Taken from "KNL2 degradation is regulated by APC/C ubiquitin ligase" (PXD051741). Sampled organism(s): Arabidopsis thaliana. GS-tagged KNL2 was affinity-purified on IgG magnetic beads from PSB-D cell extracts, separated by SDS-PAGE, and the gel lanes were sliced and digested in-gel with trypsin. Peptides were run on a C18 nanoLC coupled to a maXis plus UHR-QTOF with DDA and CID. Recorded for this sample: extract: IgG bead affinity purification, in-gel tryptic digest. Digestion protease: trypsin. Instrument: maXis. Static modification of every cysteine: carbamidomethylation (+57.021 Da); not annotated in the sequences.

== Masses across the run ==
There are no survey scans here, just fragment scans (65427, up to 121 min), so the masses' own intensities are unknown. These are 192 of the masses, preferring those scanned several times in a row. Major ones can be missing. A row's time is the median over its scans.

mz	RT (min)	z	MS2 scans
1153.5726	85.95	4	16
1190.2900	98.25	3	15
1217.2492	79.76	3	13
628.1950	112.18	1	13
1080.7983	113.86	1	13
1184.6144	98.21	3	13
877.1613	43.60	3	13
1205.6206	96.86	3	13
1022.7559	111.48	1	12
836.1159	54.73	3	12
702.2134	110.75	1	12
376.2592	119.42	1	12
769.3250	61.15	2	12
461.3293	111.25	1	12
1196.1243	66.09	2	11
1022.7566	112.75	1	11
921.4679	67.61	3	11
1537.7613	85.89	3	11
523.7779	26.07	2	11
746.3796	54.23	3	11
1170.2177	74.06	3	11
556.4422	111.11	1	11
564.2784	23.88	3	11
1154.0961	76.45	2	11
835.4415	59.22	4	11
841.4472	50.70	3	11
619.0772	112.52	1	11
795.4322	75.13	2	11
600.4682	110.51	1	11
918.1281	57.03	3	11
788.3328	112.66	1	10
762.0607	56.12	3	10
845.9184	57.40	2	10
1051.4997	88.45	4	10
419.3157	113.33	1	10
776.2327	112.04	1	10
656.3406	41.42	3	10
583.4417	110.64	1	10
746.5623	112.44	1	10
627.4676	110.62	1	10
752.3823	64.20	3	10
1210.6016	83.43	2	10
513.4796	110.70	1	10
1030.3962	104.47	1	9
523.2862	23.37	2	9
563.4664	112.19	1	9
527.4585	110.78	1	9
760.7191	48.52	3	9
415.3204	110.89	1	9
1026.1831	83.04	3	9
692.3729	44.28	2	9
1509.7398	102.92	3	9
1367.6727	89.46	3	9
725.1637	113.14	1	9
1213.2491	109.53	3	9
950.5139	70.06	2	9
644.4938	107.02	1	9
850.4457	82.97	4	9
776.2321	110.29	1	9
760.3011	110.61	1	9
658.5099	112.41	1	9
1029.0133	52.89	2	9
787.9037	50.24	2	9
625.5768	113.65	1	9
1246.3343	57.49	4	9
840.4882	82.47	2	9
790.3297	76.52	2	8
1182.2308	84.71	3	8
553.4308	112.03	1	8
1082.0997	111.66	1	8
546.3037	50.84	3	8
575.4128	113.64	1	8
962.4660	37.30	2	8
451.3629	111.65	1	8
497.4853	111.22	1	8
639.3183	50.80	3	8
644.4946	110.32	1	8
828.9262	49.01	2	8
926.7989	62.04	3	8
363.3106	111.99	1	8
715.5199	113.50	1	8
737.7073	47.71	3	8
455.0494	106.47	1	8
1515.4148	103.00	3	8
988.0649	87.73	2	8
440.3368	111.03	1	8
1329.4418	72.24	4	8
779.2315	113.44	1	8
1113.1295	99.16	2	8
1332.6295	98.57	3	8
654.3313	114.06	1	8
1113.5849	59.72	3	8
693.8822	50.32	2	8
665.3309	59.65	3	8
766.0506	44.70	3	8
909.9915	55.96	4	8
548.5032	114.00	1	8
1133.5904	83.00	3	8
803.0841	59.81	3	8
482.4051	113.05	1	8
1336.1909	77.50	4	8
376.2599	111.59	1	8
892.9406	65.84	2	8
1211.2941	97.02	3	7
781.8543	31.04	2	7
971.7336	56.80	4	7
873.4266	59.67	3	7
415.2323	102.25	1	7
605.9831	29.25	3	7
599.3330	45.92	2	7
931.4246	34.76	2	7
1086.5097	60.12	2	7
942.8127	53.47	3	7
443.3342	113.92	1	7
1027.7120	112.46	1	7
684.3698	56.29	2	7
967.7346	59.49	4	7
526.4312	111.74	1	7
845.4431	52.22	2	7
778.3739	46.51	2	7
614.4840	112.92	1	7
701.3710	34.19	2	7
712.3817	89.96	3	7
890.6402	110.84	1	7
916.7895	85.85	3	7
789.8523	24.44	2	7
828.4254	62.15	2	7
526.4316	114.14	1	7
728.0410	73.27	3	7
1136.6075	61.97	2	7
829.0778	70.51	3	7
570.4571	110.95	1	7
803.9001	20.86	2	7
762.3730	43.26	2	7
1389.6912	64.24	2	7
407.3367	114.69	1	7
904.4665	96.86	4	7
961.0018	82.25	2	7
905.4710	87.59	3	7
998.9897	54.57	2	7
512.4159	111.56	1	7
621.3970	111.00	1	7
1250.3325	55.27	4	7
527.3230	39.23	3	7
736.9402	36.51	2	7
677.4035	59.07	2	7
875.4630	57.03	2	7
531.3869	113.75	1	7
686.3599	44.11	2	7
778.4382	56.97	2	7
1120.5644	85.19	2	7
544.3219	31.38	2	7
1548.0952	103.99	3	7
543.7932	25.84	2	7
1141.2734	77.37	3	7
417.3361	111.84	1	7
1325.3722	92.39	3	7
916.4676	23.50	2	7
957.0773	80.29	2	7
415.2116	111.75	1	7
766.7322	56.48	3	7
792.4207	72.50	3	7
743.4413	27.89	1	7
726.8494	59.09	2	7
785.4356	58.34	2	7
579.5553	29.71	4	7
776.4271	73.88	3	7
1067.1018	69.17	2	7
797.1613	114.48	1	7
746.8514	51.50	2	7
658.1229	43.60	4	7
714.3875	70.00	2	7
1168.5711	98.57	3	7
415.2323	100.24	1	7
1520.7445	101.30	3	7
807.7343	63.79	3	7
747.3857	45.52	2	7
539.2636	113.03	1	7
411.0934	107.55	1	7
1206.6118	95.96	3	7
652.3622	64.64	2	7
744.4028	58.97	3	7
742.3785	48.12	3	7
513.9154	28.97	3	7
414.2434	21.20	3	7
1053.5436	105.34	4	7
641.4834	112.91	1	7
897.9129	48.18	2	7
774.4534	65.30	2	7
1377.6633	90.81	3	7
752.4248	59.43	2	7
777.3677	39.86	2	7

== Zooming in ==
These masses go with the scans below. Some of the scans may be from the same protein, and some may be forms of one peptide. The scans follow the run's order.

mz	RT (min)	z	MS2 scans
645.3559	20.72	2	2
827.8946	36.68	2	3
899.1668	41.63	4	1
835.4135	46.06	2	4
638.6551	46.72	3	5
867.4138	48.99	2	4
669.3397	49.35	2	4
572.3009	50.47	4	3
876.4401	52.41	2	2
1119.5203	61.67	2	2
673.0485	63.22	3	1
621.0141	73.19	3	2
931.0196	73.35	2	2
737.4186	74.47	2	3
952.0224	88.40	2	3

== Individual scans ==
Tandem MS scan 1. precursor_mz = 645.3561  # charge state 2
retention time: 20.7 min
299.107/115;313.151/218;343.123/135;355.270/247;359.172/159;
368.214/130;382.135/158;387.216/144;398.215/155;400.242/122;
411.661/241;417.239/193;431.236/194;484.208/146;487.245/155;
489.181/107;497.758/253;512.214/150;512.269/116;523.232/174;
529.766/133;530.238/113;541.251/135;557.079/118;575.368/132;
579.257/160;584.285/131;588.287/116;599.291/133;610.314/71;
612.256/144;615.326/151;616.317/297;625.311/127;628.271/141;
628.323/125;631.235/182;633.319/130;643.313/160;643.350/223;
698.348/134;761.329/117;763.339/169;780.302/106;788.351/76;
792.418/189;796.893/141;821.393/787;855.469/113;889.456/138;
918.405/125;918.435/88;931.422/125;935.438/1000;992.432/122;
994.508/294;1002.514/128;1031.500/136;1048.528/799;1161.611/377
Fragment ions: 417.24 (y3 +EIR); 633.32 (y5 +SE); 821.39 (y7 +ST); 935.44 (y8 +N); 1048.53 (y9 +I); 1161.61 (y10 +L); 355.27 (b3 +KLI); 1002.51 (b9); 359.17 (y6-NH3++); 918.41 (y8-NH3); 1031.50 (y9-NH3); 855.47 (b8-H2O)
Suggested sequence: KLINSTSEEIR
P(correct): 99%
Close rivals: none
Source protein: Clustered mitochondria protein (FMT, F4J5S1)

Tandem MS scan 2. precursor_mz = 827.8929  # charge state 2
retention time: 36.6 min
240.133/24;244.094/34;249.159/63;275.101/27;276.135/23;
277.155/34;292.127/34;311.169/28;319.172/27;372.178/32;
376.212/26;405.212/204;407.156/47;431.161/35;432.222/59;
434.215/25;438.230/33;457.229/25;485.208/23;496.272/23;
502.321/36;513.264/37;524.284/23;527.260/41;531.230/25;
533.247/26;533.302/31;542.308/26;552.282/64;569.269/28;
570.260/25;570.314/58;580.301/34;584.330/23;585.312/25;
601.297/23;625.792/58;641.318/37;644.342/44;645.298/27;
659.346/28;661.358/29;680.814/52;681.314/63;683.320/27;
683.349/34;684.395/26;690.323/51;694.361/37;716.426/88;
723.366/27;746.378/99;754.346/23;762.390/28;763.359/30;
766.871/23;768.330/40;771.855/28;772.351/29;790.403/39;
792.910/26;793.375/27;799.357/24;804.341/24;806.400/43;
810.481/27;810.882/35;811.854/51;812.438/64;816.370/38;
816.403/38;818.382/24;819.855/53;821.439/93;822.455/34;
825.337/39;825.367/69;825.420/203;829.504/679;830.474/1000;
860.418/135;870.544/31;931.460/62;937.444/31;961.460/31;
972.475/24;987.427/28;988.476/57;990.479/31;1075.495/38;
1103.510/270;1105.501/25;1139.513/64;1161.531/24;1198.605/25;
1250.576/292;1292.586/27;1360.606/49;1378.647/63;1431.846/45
Fragment ions: 432.22 (y3 +QER); 659.35 (y5 +NI); 746.38 (y6 +S); 860.42 (y7 +N); 931.46 (y8 +A); 988.48 (y9 +G); 1103.51 (y10 +N(deam)); 1250.58 (y11 +F); 625.79 (y11++); 1378.65 (y12 +Q); 277.16 (b2 +IY); 405.21 (b3 +Q); 552.28 (b4 +F); 457.23 (y8-H2O++); 680.81 (y12-H2O++); 681.31 (y12-NH3++); 249.16 (a2); 524.28 (a4); 244.09 (int N(deam)GA)
Suggested sequence: IYQFN(deam)GANSNIQER
P(correct): 99%
Close rivals: none
Source protein: Villin-3 (VLN3, O81645) (or a close relative)

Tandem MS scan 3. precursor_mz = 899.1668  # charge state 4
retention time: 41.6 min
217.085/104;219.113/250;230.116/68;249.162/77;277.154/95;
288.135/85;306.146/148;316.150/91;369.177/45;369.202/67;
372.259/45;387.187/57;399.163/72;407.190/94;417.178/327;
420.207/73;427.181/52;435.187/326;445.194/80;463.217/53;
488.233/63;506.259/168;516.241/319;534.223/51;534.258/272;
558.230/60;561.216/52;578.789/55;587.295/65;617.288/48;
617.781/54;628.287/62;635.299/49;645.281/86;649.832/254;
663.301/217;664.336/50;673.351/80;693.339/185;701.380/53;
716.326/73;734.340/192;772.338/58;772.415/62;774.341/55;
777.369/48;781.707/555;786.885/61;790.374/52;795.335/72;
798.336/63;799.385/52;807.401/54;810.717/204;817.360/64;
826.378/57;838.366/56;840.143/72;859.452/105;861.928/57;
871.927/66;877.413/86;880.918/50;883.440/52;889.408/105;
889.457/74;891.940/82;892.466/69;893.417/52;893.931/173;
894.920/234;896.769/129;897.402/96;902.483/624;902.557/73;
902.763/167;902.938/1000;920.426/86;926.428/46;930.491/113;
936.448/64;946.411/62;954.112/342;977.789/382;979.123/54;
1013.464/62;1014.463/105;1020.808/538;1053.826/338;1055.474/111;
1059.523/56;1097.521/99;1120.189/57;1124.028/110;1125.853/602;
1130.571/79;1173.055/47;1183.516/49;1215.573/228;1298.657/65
Fragment ions: 372.26 (y3 +KPK); 701.38 (y6 +EEA); 772.42 (y7 +A); 859.45 (y8 +S); 930.49 (y9 +A); 1059.52 (y10 +E); 1130.57 (y11 +A); 1298.66 (y13 +PA); 649.83 (y13++); 693.34 (y14++ +S); 807.40 (y16++ +EV); 871.93 (y17++ +E); 936.45 (y18++ +E); 1215.57 (y23++); 810.72 (y23+++); 877.41 (y25+++ +EA); 920.43 (y26+++ +E); 954.11 (y27+++ +T); 977.79 (y28+++ +A); 1020.81 (y29+++ +E); 1053.83 (y30+++ +V); 1125.85 (y32+++ +SE); 219.11 (b2 +AF); 306.15 (b3 +S); 435.19 (b4 +E); 534.26 (b5 +V); 663.30 (b6 +E); 734.34 (b7 +A); 288.14 (b3-H2O); 417.18 (b4-H2O); 516.24 (b5-H2O); 645.28 (b6-H2O); 716.33 (b7-H2O); 817.36 (b8-H2O); 946.41 (b9-H2O); 407.19 (a4); 506.26 (a5); 635.30 (a6); 894.92 (p-NH3++++); 316.15 (int SEV); 369.18 (int PAAE); 387.19 (int KEE); 445.19 (int SEVE); 463.22 (int FSEV)
Suggested sequence: AFSEVEATEEATEAKEEEEVSPAAEASAEEAKPK
P(correct): 99%
Close rivals: none
Source protein: Villin-3 (VLN3, O81645)

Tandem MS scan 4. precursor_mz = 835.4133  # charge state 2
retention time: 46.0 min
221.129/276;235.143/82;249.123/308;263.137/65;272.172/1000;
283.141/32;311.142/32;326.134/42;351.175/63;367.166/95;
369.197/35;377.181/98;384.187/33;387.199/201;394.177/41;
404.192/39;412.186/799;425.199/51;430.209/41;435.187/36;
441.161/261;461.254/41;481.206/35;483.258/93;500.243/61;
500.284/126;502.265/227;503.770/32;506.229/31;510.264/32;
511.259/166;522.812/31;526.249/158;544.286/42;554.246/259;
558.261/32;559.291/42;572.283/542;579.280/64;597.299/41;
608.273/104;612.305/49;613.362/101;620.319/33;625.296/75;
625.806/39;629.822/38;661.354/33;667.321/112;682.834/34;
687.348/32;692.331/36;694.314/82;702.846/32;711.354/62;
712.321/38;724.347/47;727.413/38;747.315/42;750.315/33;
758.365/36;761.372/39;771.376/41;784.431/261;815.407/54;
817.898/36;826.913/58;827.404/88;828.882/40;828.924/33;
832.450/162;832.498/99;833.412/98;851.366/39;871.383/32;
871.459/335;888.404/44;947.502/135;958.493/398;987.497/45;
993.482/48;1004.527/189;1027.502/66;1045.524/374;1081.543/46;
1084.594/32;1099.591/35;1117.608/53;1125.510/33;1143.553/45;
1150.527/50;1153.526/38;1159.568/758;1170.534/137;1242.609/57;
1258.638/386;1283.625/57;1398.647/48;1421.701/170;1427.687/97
Fragment ions: 272.17 (y2 +PR); 387.20 (y3 +D); 500.28 (y4 +L); 613.36 (y5 +I); 727.41 (y6 +N); 784.43 (y7 +G); 871.46 (y8 +S); 958.49 (y9 +S); 1045.52 (y10 +S); 1159.57 (y11 +N); 1258.64 (y12 +V); 629.82 (y12++); 1421.70 (y13 +Y); 711.35 (y13++); 249.12 (b2 +TF); 412.19 (b3 +Y); 511.26 (b4 +V); 625.30 (b5 +N); 712.32 (b6 +S); 1170.53 (b11); 1283.63 (b12 +L); 1398.65 (b13 +D); 483.26 (y4-NH3); 702.85 (y13-NH3++); 394.18 (b3-H2O); 608.27 (b5-NH3); 694.31 (b6-H2O); 1153.53 (b11-NH3); 221.13 (a2); 384.19 (a3); 597.30 (a5); 235.14 (int YV-CO); 263.14 (int YV); 311.14 (int FY); 377.18 (int YVN)
Suggested sequence: TFYVNSSSGNILDPR
P(correct): 99%
Close rivals: none
Source protein: Clustered mitochondria protein (FMT, F4J5S1)

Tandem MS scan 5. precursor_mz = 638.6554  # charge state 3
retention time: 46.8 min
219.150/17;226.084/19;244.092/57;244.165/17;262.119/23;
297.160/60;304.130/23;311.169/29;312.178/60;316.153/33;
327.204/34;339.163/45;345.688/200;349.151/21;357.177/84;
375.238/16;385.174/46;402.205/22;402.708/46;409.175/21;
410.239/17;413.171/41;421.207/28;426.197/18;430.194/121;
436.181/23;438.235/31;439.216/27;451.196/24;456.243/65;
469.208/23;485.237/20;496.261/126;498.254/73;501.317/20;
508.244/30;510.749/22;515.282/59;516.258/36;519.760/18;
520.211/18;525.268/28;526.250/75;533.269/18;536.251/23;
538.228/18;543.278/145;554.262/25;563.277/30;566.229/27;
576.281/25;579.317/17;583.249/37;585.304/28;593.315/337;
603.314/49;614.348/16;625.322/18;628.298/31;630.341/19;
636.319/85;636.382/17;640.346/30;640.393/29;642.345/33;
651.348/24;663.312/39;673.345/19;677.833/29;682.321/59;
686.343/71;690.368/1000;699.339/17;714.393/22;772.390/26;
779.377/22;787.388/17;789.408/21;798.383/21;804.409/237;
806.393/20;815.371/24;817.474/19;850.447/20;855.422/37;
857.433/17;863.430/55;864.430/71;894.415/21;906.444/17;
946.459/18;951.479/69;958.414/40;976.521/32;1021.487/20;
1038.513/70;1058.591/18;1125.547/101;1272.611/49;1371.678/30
Fragment ions: 312.18 (y2 +HR); 496.26 (y4 +PS); 593.32 (y5 +P); 297.16 (y5++); 690.37 (y6 +P); 345.69 (y6++); 804.41 (y7 +N); 402.71 (y7++); 951.48 (y8 +F); 1038.51 (y9 +S); 519.76 (y9++); 1125.55 (y10 +S); 563.28 (y10++); 1272.61 (y11 +F); 1371.68 (y12 +V); 686.34 (y12++); 864.43 (y15++ +ENI); 316.15 (b3 +SVE); 430.19 (b4 +N); 543.28 (b5 +I); 642.35 (b6 +V); 789.41 (b7 +F); 673.35 (y6-NH3); 787.39 (y7-NH3); 1021.49 (y9-NH3); 510.75 (y9-H2O++); 628.30 (y11-NH3++); 677.83 (y12-NH3++); 855.42 (y15-H2O++); 413.17 (b4-NH3); 525.27 (b5-H2O); 526.25 (b5-NH3); 625.32 (b6-NH3); 772.39 (b7-NH3); 946.46 (b9-NH3); 515.28 (a5); 614.35 (a6); 226.08 (int EN-H2O); 244.09 (int EN); 262.12 (int FN); 327.20 (int NIV); 339.16 (int ENI-H2O); 349.15 (int SFN); 357.18 (int ENI); 421.21 (int VFSS); 436.18 (int SSFN); 456.24 (int VENI); 469.21 (int FSSF); 516.26 (int PPPSH)
Suggested sequence: SVENIVFSSFNPPPSHR
P(correct): 99%
Close rivals: none
Source protein: Clustered mitochondria protein (FMT, F4J5S1)

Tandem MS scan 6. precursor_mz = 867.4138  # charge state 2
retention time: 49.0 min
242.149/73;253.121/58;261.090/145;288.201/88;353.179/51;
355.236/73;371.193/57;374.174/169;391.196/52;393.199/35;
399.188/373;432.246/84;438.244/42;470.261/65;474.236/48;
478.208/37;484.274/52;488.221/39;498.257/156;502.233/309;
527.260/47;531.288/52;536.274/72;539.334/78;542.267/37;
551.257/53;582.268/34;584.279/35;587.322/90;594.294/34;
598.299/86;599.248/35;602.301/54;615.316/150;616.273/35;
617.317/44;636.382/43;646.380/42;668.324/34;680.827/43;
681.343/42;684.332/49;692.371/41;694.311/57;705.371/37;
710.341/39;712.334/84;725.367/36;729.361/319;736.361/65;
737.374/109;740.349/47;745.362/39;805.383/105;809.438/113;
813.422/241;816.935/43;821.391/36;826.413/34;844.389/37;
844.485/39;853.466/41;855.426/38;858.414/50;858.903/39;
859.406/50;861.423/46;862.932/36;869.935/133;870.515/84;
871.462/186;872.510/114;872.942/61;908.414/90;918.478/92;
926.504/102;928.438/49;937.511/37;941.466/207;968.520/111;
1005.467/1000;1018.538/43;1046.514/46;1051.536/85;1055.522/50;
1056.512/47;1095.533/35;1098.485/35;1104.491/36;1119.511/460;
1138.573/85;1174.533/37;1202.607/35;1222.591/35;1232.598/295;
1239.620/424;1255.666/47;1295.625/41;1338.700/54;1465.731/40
Fragment ions: 288.20 (y2 +IR); 736.36 (y6); 908.41 (y8 +GD); 1005.47 (y9 +P); 1119.51 (y10 +N); 1232.60 (y11 +L); 680.83 (y12++ +Q); 737.37 (y13++ +L); 261.09 (b2 +ME); 374.17 (b3 +L); 502.23 (b4 +Q); 615.32 (b5 +L); 729.36 (b6 +N); 826.41 (b7 +P); 941.47 (y9-CH4SO); 551.26 (y10-H2O++); 705.37 (y13-CH4SO++); 712.33 (b6-NH3); 474.24 (a4); 587.32 (a5); 858.41 (p-H2O++); 858.90 (p-NH3++); 353.18 (int ELQ-H2O); 355.24 (int LQL); 371.19 (int ELQ); 484.27 (int ELQL); 859.41 (p-NH3++ 13C)
Suggested sequence: MELQLNPGDSVM(ox)DIR
P(correct): 99%
Close rivals: none
Source protein: Clustered mitochondria protein (FMT, F4J5S1)

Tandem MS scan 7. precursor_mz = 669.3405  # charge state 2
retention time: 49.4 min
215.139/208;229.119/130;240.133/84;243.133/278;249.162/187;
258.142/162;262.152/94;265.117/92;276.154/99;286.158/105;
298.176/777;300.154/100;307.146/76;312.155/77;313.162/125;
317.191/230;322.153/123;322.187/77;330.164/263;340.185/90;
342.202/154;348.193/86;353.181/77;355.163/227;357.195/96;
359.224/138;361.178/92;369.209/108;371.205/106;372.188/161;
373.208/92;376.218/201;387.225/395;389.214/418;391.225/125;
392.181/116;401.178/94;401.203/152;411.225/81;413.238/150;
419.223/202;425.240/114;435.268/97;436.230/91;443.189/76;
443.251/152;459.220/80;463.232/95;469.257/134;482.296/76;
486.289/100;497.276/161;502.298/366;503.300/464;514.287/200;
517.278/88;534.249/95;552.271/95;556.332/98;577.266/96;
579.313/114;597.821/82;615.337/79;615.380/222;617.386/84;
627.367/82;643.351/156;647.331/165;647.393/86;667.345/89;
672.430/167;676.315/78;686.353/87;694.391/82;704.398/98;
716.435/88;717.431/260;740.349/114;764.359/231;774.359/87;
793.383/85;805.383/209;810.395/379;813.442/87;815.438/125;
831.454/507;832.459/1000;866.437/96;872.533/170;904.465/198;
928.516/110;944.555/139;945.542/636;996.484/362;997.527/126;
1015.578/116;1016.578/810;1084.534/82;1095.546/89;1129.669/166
Fragment ions: 419.22 (y4); 534.25 (y5 +D); 647.33 (y6 +I); 810.40 (y7 +Y); 996.48 (y8 +W); 1095.55 (y9 +V); 243.13 (b2 +LE); 342.20 (b3 +V); 215.14 (a2)
Suggested sequence: LEVWYIDANSK
P(correct): 90%
Close rivals: none
Source protein: Villin-3 (VLN3, O81645)

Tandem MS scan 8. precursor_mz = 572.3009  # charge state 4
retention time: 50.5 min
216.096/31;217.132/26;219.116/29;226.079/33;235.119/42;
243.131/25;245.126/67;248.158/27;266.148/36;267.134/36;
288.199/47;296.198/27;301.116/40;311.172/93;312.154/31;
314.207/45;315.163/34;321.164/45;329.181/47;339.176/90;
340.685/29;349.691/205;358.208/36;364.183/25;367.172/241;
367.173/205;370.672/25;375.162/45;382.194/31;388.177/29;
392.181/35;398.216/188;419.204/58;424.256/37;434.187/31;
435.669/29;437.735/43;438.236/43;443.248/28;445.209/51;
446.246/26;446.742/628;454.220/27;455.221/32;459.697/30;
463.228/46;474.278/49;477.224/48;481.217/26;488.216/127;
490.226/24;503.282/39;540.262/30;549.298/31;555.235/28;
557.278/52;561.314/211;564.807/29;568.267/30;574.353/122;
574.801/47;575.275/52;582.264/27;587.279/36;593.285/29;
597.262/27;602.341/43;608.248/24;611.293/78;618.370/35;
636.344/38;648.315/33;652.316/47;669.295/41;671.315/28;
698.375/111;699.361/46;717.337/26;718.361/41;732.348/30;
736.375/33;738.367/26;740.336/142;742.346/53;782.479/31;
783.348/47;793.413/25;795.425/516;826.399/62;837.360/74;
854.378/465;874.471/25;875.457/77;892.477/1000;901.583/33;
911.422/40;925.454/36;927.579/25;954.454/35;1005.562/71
Fragment ions: 288.20 (y2 +LR); 474.28 (y3 +W); 561.31 (y4 +S); 698.38 (y5 +H); 349.69 (y5++); 795.43 (y6 +P); 398.22 (y6++); 892.48 (y7 +P); 446.74 (y7++); 1005.56 (y8 +L); 503.28 (y8++); 367.17 (b4); 611.29 (b6 +PF); 740.34 (b7 +E); 370.67 (b7++); 854.38 (b8 +N); 477.22 (b9++ +V); 340.69 (y5-H2O++); 874.47 (y7-H2O); 875.46 (y7-NH3); 437.74 (y7-H2O++); 593.29 (b6-H2O); 339.18 (a4); 216.10 (int QS); 217.13 (int PF-CO); 235.12 (int HP); 245.13 (int PF); 296.20 (int SLL-H2O); 311.17 (int QSL-H2O); 314.21 (int SLL); 315.16 (int VQS); 329.18 (int QSL); 419.20 (int PPHS); 488.22 (int PFEN); 490.23 (int FENV); 587.28 (int PFENV); 718.36 (int PPHSWL); 438.24 (y7-H2O++ 13C)
Suggested sequence: ASAHPFENVQSLLPPHSWLR
P(correct): 99%
Close rivals: none
Source protein: Clustered mitochondria protein (FMT, F4J5S1)

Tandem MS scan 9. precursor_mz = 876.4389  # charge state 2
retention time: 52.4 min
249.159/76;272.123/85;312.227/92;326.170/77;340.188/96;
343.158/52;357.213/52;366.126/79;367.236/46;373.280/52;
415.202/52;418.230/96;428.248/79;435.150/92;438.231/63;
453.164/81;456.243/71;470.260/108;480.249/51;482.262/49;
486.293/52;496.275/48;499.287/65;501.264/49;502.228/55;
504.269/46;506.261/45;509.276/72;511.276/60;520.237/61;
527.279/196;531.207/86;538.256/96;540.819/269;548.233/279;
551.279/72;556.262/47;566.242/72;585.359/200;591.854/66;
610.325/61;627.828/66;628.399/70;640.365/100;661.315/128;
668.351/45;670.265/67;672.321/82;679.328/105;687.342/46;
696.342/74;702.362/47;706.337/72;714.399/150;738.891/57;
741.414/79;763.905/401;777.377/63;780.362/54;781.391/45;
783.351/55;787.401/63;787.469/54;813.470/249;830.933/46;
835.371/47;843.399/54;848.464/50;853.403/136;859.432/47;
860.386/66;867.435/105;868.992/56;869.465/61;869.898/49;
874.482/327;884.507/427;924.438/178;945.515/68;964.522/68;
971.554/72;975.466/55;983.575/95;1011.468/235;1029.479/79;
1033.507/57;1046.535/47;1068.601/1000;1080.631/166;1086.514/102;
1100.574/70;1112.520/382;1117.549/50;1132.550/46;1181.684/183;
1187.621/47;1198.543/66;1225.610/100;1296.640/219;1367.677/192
Fragment ions: 418.23 (y4); 706.34 (y7 +NSS); 853.40 (y8 +F); 924.44 (y9 +A); 1011.47 (y10 +S); 1112.52 (y11 +T); 1225.61 (y12 +L); 1296.64 (y13 +A); 1367.68 (y14 +A); 272.12 (b3 +AEA); 456.24 (b5 +LA); 527.28 (b6 +A); 640.37 (b7 +L); 741.41 (b8 +T); 1046.54 (b11 +SAF); 438.23 (b5-H2O); 509.28 (b6-H2O); 428.25 (a5); 499.29 (a6); 867.44 (p-H2O++); 357.21 (int AALT)
Suggested sequence: AEALAALTSAFNSSPSSK
P(correct): 90%
Close rivals: none
Source protein: Villin-3 (VLN3, O81645)

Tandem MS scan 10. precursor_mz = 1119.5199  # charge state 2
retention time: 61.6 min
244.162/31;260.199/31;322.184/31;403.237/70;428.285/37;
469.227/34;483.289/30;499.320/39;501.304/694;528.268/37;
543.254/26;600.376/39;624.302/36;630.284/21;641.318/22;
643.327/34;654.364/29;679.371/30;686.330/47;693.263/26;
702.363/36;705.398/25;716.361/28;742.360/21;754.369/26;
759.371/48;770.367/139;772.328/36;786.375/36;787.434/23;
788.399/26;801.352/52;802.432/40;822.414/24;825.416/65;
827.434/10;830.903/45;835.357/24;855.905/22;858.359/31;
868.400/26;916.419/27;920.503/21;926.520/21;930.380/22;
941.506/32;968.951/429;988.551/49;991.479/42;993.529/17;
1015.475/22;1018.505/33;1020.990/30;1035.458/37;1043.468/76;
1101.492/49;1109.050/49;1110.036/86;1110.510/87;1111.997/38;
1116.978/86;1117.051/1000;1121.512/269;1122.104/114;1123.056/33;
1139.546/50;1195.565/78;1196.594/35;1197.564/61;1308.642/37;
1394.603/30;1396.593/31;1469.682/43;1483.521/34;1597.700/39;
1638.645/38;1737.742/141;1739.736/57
Fragment ions: 260.20 (y2 +LK); 501.30 (y5 +PGS); 600.38 (y6 +V); 991.48 (y9 +M(ox)ED); 1195.57 (y11 +GF); 1308.64 (y12 +L); 1597.70 (y14 +EC); 855.91 (y15++ +L); 968.95 (y17++ +PE); 1018.51 (y18++ +V); 641.32 (b6); 770.37 (b7 +E); 930.38 (b8 +C); 1043.47 (b9 +L); 1394.60 (b12 +GFM(ox)); 1638.65 (b14 +ED); 1737.74 (b15 +V); 483.29 (y5-H2O); 1121.51 (y10-NH3); 742.36 (a7); 1015.48 (a9); 1110.51 (p-H2O++); 469.23 (int PELE)
Suggested sequence: SDVPELECLGFM(ox)EDVPGSLK
P(correct): 99%
Close rivals: none
Source protein: Clustered mitochondria protein (FMT, F4J5S1)

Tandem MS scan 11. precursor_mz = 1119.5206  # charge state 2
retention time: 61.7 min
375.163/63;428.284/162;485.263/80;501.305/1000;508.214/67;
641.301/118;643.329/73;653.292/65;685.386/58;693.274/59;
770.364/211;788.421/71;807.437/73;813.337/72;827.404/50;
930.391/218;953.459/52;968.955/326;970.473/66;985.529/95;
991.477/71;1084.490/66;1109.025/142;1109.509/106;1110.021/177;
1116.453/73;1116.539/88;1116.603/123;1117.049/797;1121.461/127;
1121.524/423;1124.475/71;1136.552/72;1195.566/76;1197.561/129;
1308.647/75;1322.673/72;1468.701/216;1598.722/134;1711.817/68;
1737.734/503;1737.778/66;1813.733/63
The same precursor as scan 10 and at about the same time. The peaks in common include scan 10's b7, b8, b15, y5, y9, y11, y12 and y17++.
Fragment ions: 501.31 (y5); 991.48 (y9); 1195.57 (y11 +GF); 1308.65 (y12 +L); 1468.70 (y13 +C); 968.96 (y17++); 770.36 (b7); 930.39 (b8 +C); 1737.73 (b15); 827.40 (y8-NH3); 1121.52 (y10-NH3)
Suggested sequence: SDVPELECLGFM(ox)EDVPGSLK
P(correct): 90%
Close rivals: none
Source protein: Clustered mitochondria protein (FMT, F4J5S1)

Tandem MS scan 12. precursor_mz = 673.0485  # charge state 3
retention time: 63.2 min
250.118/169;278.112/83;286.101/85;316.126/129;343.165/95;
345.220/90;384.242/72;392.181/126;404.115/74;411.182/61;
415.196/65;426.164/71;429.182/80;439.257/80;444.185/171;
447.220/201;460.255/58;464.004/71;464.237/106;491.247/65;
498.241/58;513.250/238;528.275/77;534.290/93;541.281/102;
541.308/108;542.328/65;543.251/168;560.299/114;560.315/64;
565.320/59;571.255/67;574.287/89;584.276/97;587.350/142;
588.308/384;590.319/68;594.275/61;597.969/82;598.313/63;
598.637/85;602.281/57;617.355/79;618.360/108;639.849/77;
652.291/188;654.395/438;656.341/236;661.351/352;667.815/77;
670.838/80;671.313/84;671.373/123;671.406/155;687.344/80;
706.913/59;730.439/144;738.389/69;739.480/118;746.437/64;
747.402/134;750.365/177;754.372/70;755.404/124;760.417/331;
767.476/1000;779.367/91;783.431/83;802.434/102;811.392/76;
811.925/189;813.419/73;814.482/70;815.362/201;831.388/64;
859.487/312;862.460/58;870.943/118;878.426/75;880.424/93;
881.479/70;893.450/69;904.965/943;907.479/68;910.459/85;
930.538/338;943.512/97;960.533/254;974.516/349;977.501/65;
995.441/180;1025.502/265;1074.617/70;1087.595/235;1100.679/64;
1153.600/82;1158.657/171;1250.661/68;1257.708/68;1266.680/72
Fragment ions: 447.22 (y4); 560.30 (y5 +L); 661.35 (y6 +T); 760.42 (y7 +V); 859.49 (y8 +V); 974.52 (y9 +D); 1087.60 (y10 +L); 1250.66 (y11 +Y); 541.31 (b5); 654.40 (b6 +L); 767.48 (b7 +I); 384.24 (b7++); 930.54 (b8 +Y); 1158.66 (b10 +LD); 1257.71 (b11 +V); 739.48 (a7); 392.18 (int YLD); 491.25 (int YLDV)
Suggested sequence: RLVGDLIYLDVVTLEGNK
P(correct): 99%
Close rivals: none
Source protein: Clustered mitochondria protein (FMT, F4J5S1)

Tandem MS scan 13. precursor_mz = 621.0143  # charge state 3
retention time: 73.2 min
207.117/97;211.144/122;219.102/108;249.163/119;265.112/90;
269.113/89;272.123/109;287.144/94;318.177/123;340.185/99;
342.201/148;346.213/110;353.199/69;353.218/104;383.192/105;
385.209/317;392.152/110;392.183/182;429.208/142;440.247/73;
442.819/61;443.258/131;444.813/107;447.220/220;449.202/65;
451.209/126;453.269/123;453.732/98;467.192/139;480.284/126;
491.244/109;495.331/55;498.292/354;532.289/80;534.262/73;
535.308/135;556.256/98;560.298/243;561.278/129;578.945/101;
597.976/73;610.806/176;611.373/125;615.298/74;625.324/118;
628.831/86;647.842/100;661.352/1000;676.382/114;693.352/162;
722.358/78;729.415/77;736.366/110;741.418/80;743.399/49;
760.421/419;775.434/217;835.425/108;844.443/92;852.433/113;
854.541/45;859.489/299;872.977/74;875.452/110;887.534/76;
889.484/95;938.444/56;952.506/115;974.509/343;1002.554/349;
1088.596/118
Relative to scan 12, this peptide measures about 156.10 Da lighter. The peaks in common include scan 12's y4, y5, y6, y7, y8 and y9. Moved by the same mass: scan 12's b5 to 385.21 (b4 here), b6 to 498.29 (b5 here), b7 to 611.37 (b6 here), b10 to 1002.55 (b9 here).
Fragment ions: 318.18 (y3 +GNK); 447.22 (y4 +E); 560.30 (y5 +L); 661.35 (y6 +T); 760.42 (y7 +V); 859.49 (y8 +V); 974.51 (y9 +D); 385.21 (b4); 498.29 (b5 +L); 611.37 (b6 +I); 887.53 (b8 +YL); 1002.55 (b9 +D); 429.21 (y4-H2O); 743.40 (y7-NH3); 480.28 (b5-H2O); 272.12 (int VGD); 342.20 (int DLI); 392.18 (int YLD)
Suggested sequence: LVGDLIYLDVVTLEGNK
P(correct): 99%
Close rivals: none
Source protein: Clustered mitochondria protein (FMT, F4J5S1)

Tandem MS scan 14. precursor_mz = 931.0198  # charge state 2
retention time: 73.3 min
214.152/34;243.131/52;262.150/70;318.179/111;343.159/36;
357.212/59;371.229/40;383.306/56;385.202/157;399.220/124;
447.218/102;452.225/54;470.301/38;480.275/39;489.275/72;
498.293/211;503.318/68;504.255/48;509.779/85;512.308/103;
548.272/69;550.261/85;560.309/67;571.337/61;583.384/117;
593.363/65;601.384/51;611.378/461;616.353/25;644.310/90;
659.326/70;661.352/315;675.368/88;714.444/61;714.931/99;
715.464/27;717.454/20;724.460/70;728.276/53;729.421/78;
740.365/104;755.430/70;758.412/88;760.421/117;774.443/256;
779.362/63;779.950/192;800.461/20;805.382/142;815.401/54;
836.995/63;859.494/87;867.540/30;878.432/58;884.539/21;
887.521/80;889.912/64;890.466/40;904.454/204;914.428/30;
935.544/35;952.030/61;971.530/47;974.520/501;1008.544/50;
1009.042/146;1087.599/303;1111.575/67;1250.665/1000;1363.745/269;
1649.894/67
The same neutral mass as scan 13, at another charge and at about the same time. Shared peaks include scan 13's b8, y3, y4, y5, y6, y7, y8 and y9.
Fragment ions: 318.18 (y3 +GNK); 447.22 (y4 +E); 560.31 (y5 +L); 661.35 (y6 +T); 760.42 (y7 +V); 859.49 (y8 +V); 974.52 (y9 +D); 1087.60 (y10 +L); 1250.67 (y11 +Y); 1363.75 (y12 +I); 385.20 (b4); 498.29 (b5 +L); 611.38 (b6 +I); 774.44 (b7 +Y); 887.52 (b8 +L); 480.28 (b5-H2O); 593.36 (b6-H2O); 357.21 (a4); 470.30 (a5); 583.38 (a6)
Suggested sequence: LVGDLIYLDVVTLEGNK
P(correct): 99%
Close rivals: none
Source protein: Clustered mitochondria protein (FMT, F4J5S1)

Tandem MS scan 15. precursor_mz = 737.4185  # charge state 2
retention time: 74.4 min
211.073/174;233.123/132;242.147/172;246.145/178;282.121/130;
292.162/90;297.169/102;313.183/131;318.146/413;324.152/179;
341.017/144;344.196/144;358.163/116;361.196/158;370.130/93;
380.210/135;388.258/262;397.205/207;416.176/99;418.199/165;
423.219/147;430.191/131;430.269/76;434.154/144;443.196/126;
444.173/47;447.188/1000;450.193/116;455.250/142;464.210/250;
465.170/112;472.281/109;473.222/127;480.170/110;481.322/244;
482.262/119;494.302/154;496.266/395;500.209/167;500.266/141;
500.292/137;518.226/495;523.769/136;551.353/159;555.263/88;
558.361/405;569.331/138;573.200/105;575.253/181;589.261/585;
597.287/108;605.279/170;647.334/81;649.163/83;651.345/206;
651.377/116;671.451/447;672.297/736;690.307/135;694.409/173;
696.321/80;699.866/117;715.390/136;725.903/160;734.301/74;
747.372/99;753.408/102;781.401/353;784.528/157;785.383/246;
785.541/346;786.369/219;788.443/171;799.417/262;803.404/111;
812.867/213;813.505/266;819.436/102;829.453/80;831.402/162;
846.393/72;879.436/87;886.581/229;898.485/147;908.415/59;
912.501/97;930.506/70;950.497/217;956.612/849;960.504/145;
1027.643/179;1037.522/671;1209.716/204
Fragment ions: 388.26 (y3 +LQK); 558.36 (y5 +GL); 671.45 (y6 +I); 784.53 (y7 +L); 956.61 (y9 +AT); 1027.64 (y10 +A); 318.15 (b3 +(+26)-SGF); 447.19 (b4 +E); 518.23 (b5 +A); 589.26 (b6 +A); 690.31 (b7 +T); 803.40 (b8 +L); 500.21 (b5-H2O); 672.30 (b7-H2O); 785.38 (b8-H2O)
Suggested sequence: (+26)-SGFEAATLIGLLQK
P(correct): 90%
Close rivals: none
Source protein: Clustered mitochondria protein (FMT, F4J5S1)

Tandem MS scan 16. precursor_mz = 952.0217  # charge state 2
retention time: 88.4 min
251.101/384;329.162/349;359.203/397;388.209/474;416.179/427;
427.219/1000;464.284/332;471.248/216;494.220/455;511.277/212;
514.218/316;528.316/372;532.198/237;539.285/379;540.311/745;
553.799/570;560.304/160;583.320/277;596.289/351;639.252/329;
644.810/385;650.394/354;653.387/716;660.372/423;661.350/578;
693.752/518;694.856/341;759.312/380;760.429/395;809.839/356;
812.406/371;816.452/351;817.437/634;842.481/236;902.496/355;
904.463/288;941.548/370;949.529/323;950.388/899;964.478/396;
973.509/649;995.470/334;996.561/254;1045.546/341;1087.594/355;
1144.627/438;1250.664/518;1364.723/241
Fragment ions: 560.30 (y5); 661.35 (y6 +T); 760.43 (y7 +V); 1087.59 (y10 +LDV); 1250.66 (y11 +Y); 427.22 (b4); 653.39 (b6 +LI); 816.45 (b7 +Y)
Suggested sequence: (ac)-LVGDLIYLDVVTLEGNK
P(correct): 40%
Close rivals: none
Source protein: Clustered mitochondria protein (FMT, F4J5S1), if the peptide is right

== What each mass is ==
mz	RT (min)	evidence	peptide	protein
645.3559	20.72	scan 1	KLINSTSEEIR	FMT
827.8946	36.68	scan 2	IYQFN(deam)GANSNIQER	VLN3 (or a close relative)
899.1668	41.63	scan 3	AFSEVEATEEATEAKEEEEVSPAAEASAEEAKPK	VLN3
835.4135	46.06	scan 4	TFYVNSSSGNILDPR	FMT
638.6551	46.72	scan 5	SVENIVFSSFNPPPSHR	FMT
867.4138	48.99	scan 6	MELQLNPGDSVM(ox)DIR	FMT
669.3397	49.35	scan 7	LEVWYIDANSK	VLN3
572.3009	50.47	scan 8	ASAHPFENVQSLLPPHSWLR	FMT
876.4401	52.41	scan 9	AEALAALTSAFNSSPSSK	VLN3
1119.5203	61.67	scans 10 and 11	SDVPELECLGFM(ox)EDVPGSLK	FMT
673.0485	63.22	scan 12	RLVGDLIYLDVVTLEGNK	FMT
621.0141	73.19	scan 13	LVGDLIYLDVVTLEGNK	FMT
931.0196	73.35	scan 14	LVGDLIYLDVVTLEGNK	FMT
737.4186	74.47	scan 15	(+26)-SGFEAATLIGLLQK	FMT
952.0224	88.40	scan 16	(ac)-LVGDLIYLDVVTLEGNK (only a guess)	FMT, if the peptide is right

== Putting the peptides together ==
- Scans 1, 4, 5, 6, 8, 10, 11, 12, 13, 14 and 15: 9 peptides of Clustered mitochondria protein (FMT, F4J5S1). These scans cover residues 120-134, 238-303, 312-326, 330-343 and 360-379 of its 1407 residues. Scan 16 may belong here too.
- Scans 2, 3, 7 and 9: 4 peptides of Villin-3 (VLN3, O81645). These scans cover residues 176-189, 394-404, 796-813 and 860-893 of its 965 residues. 1 of the peptides could also come from a close relative.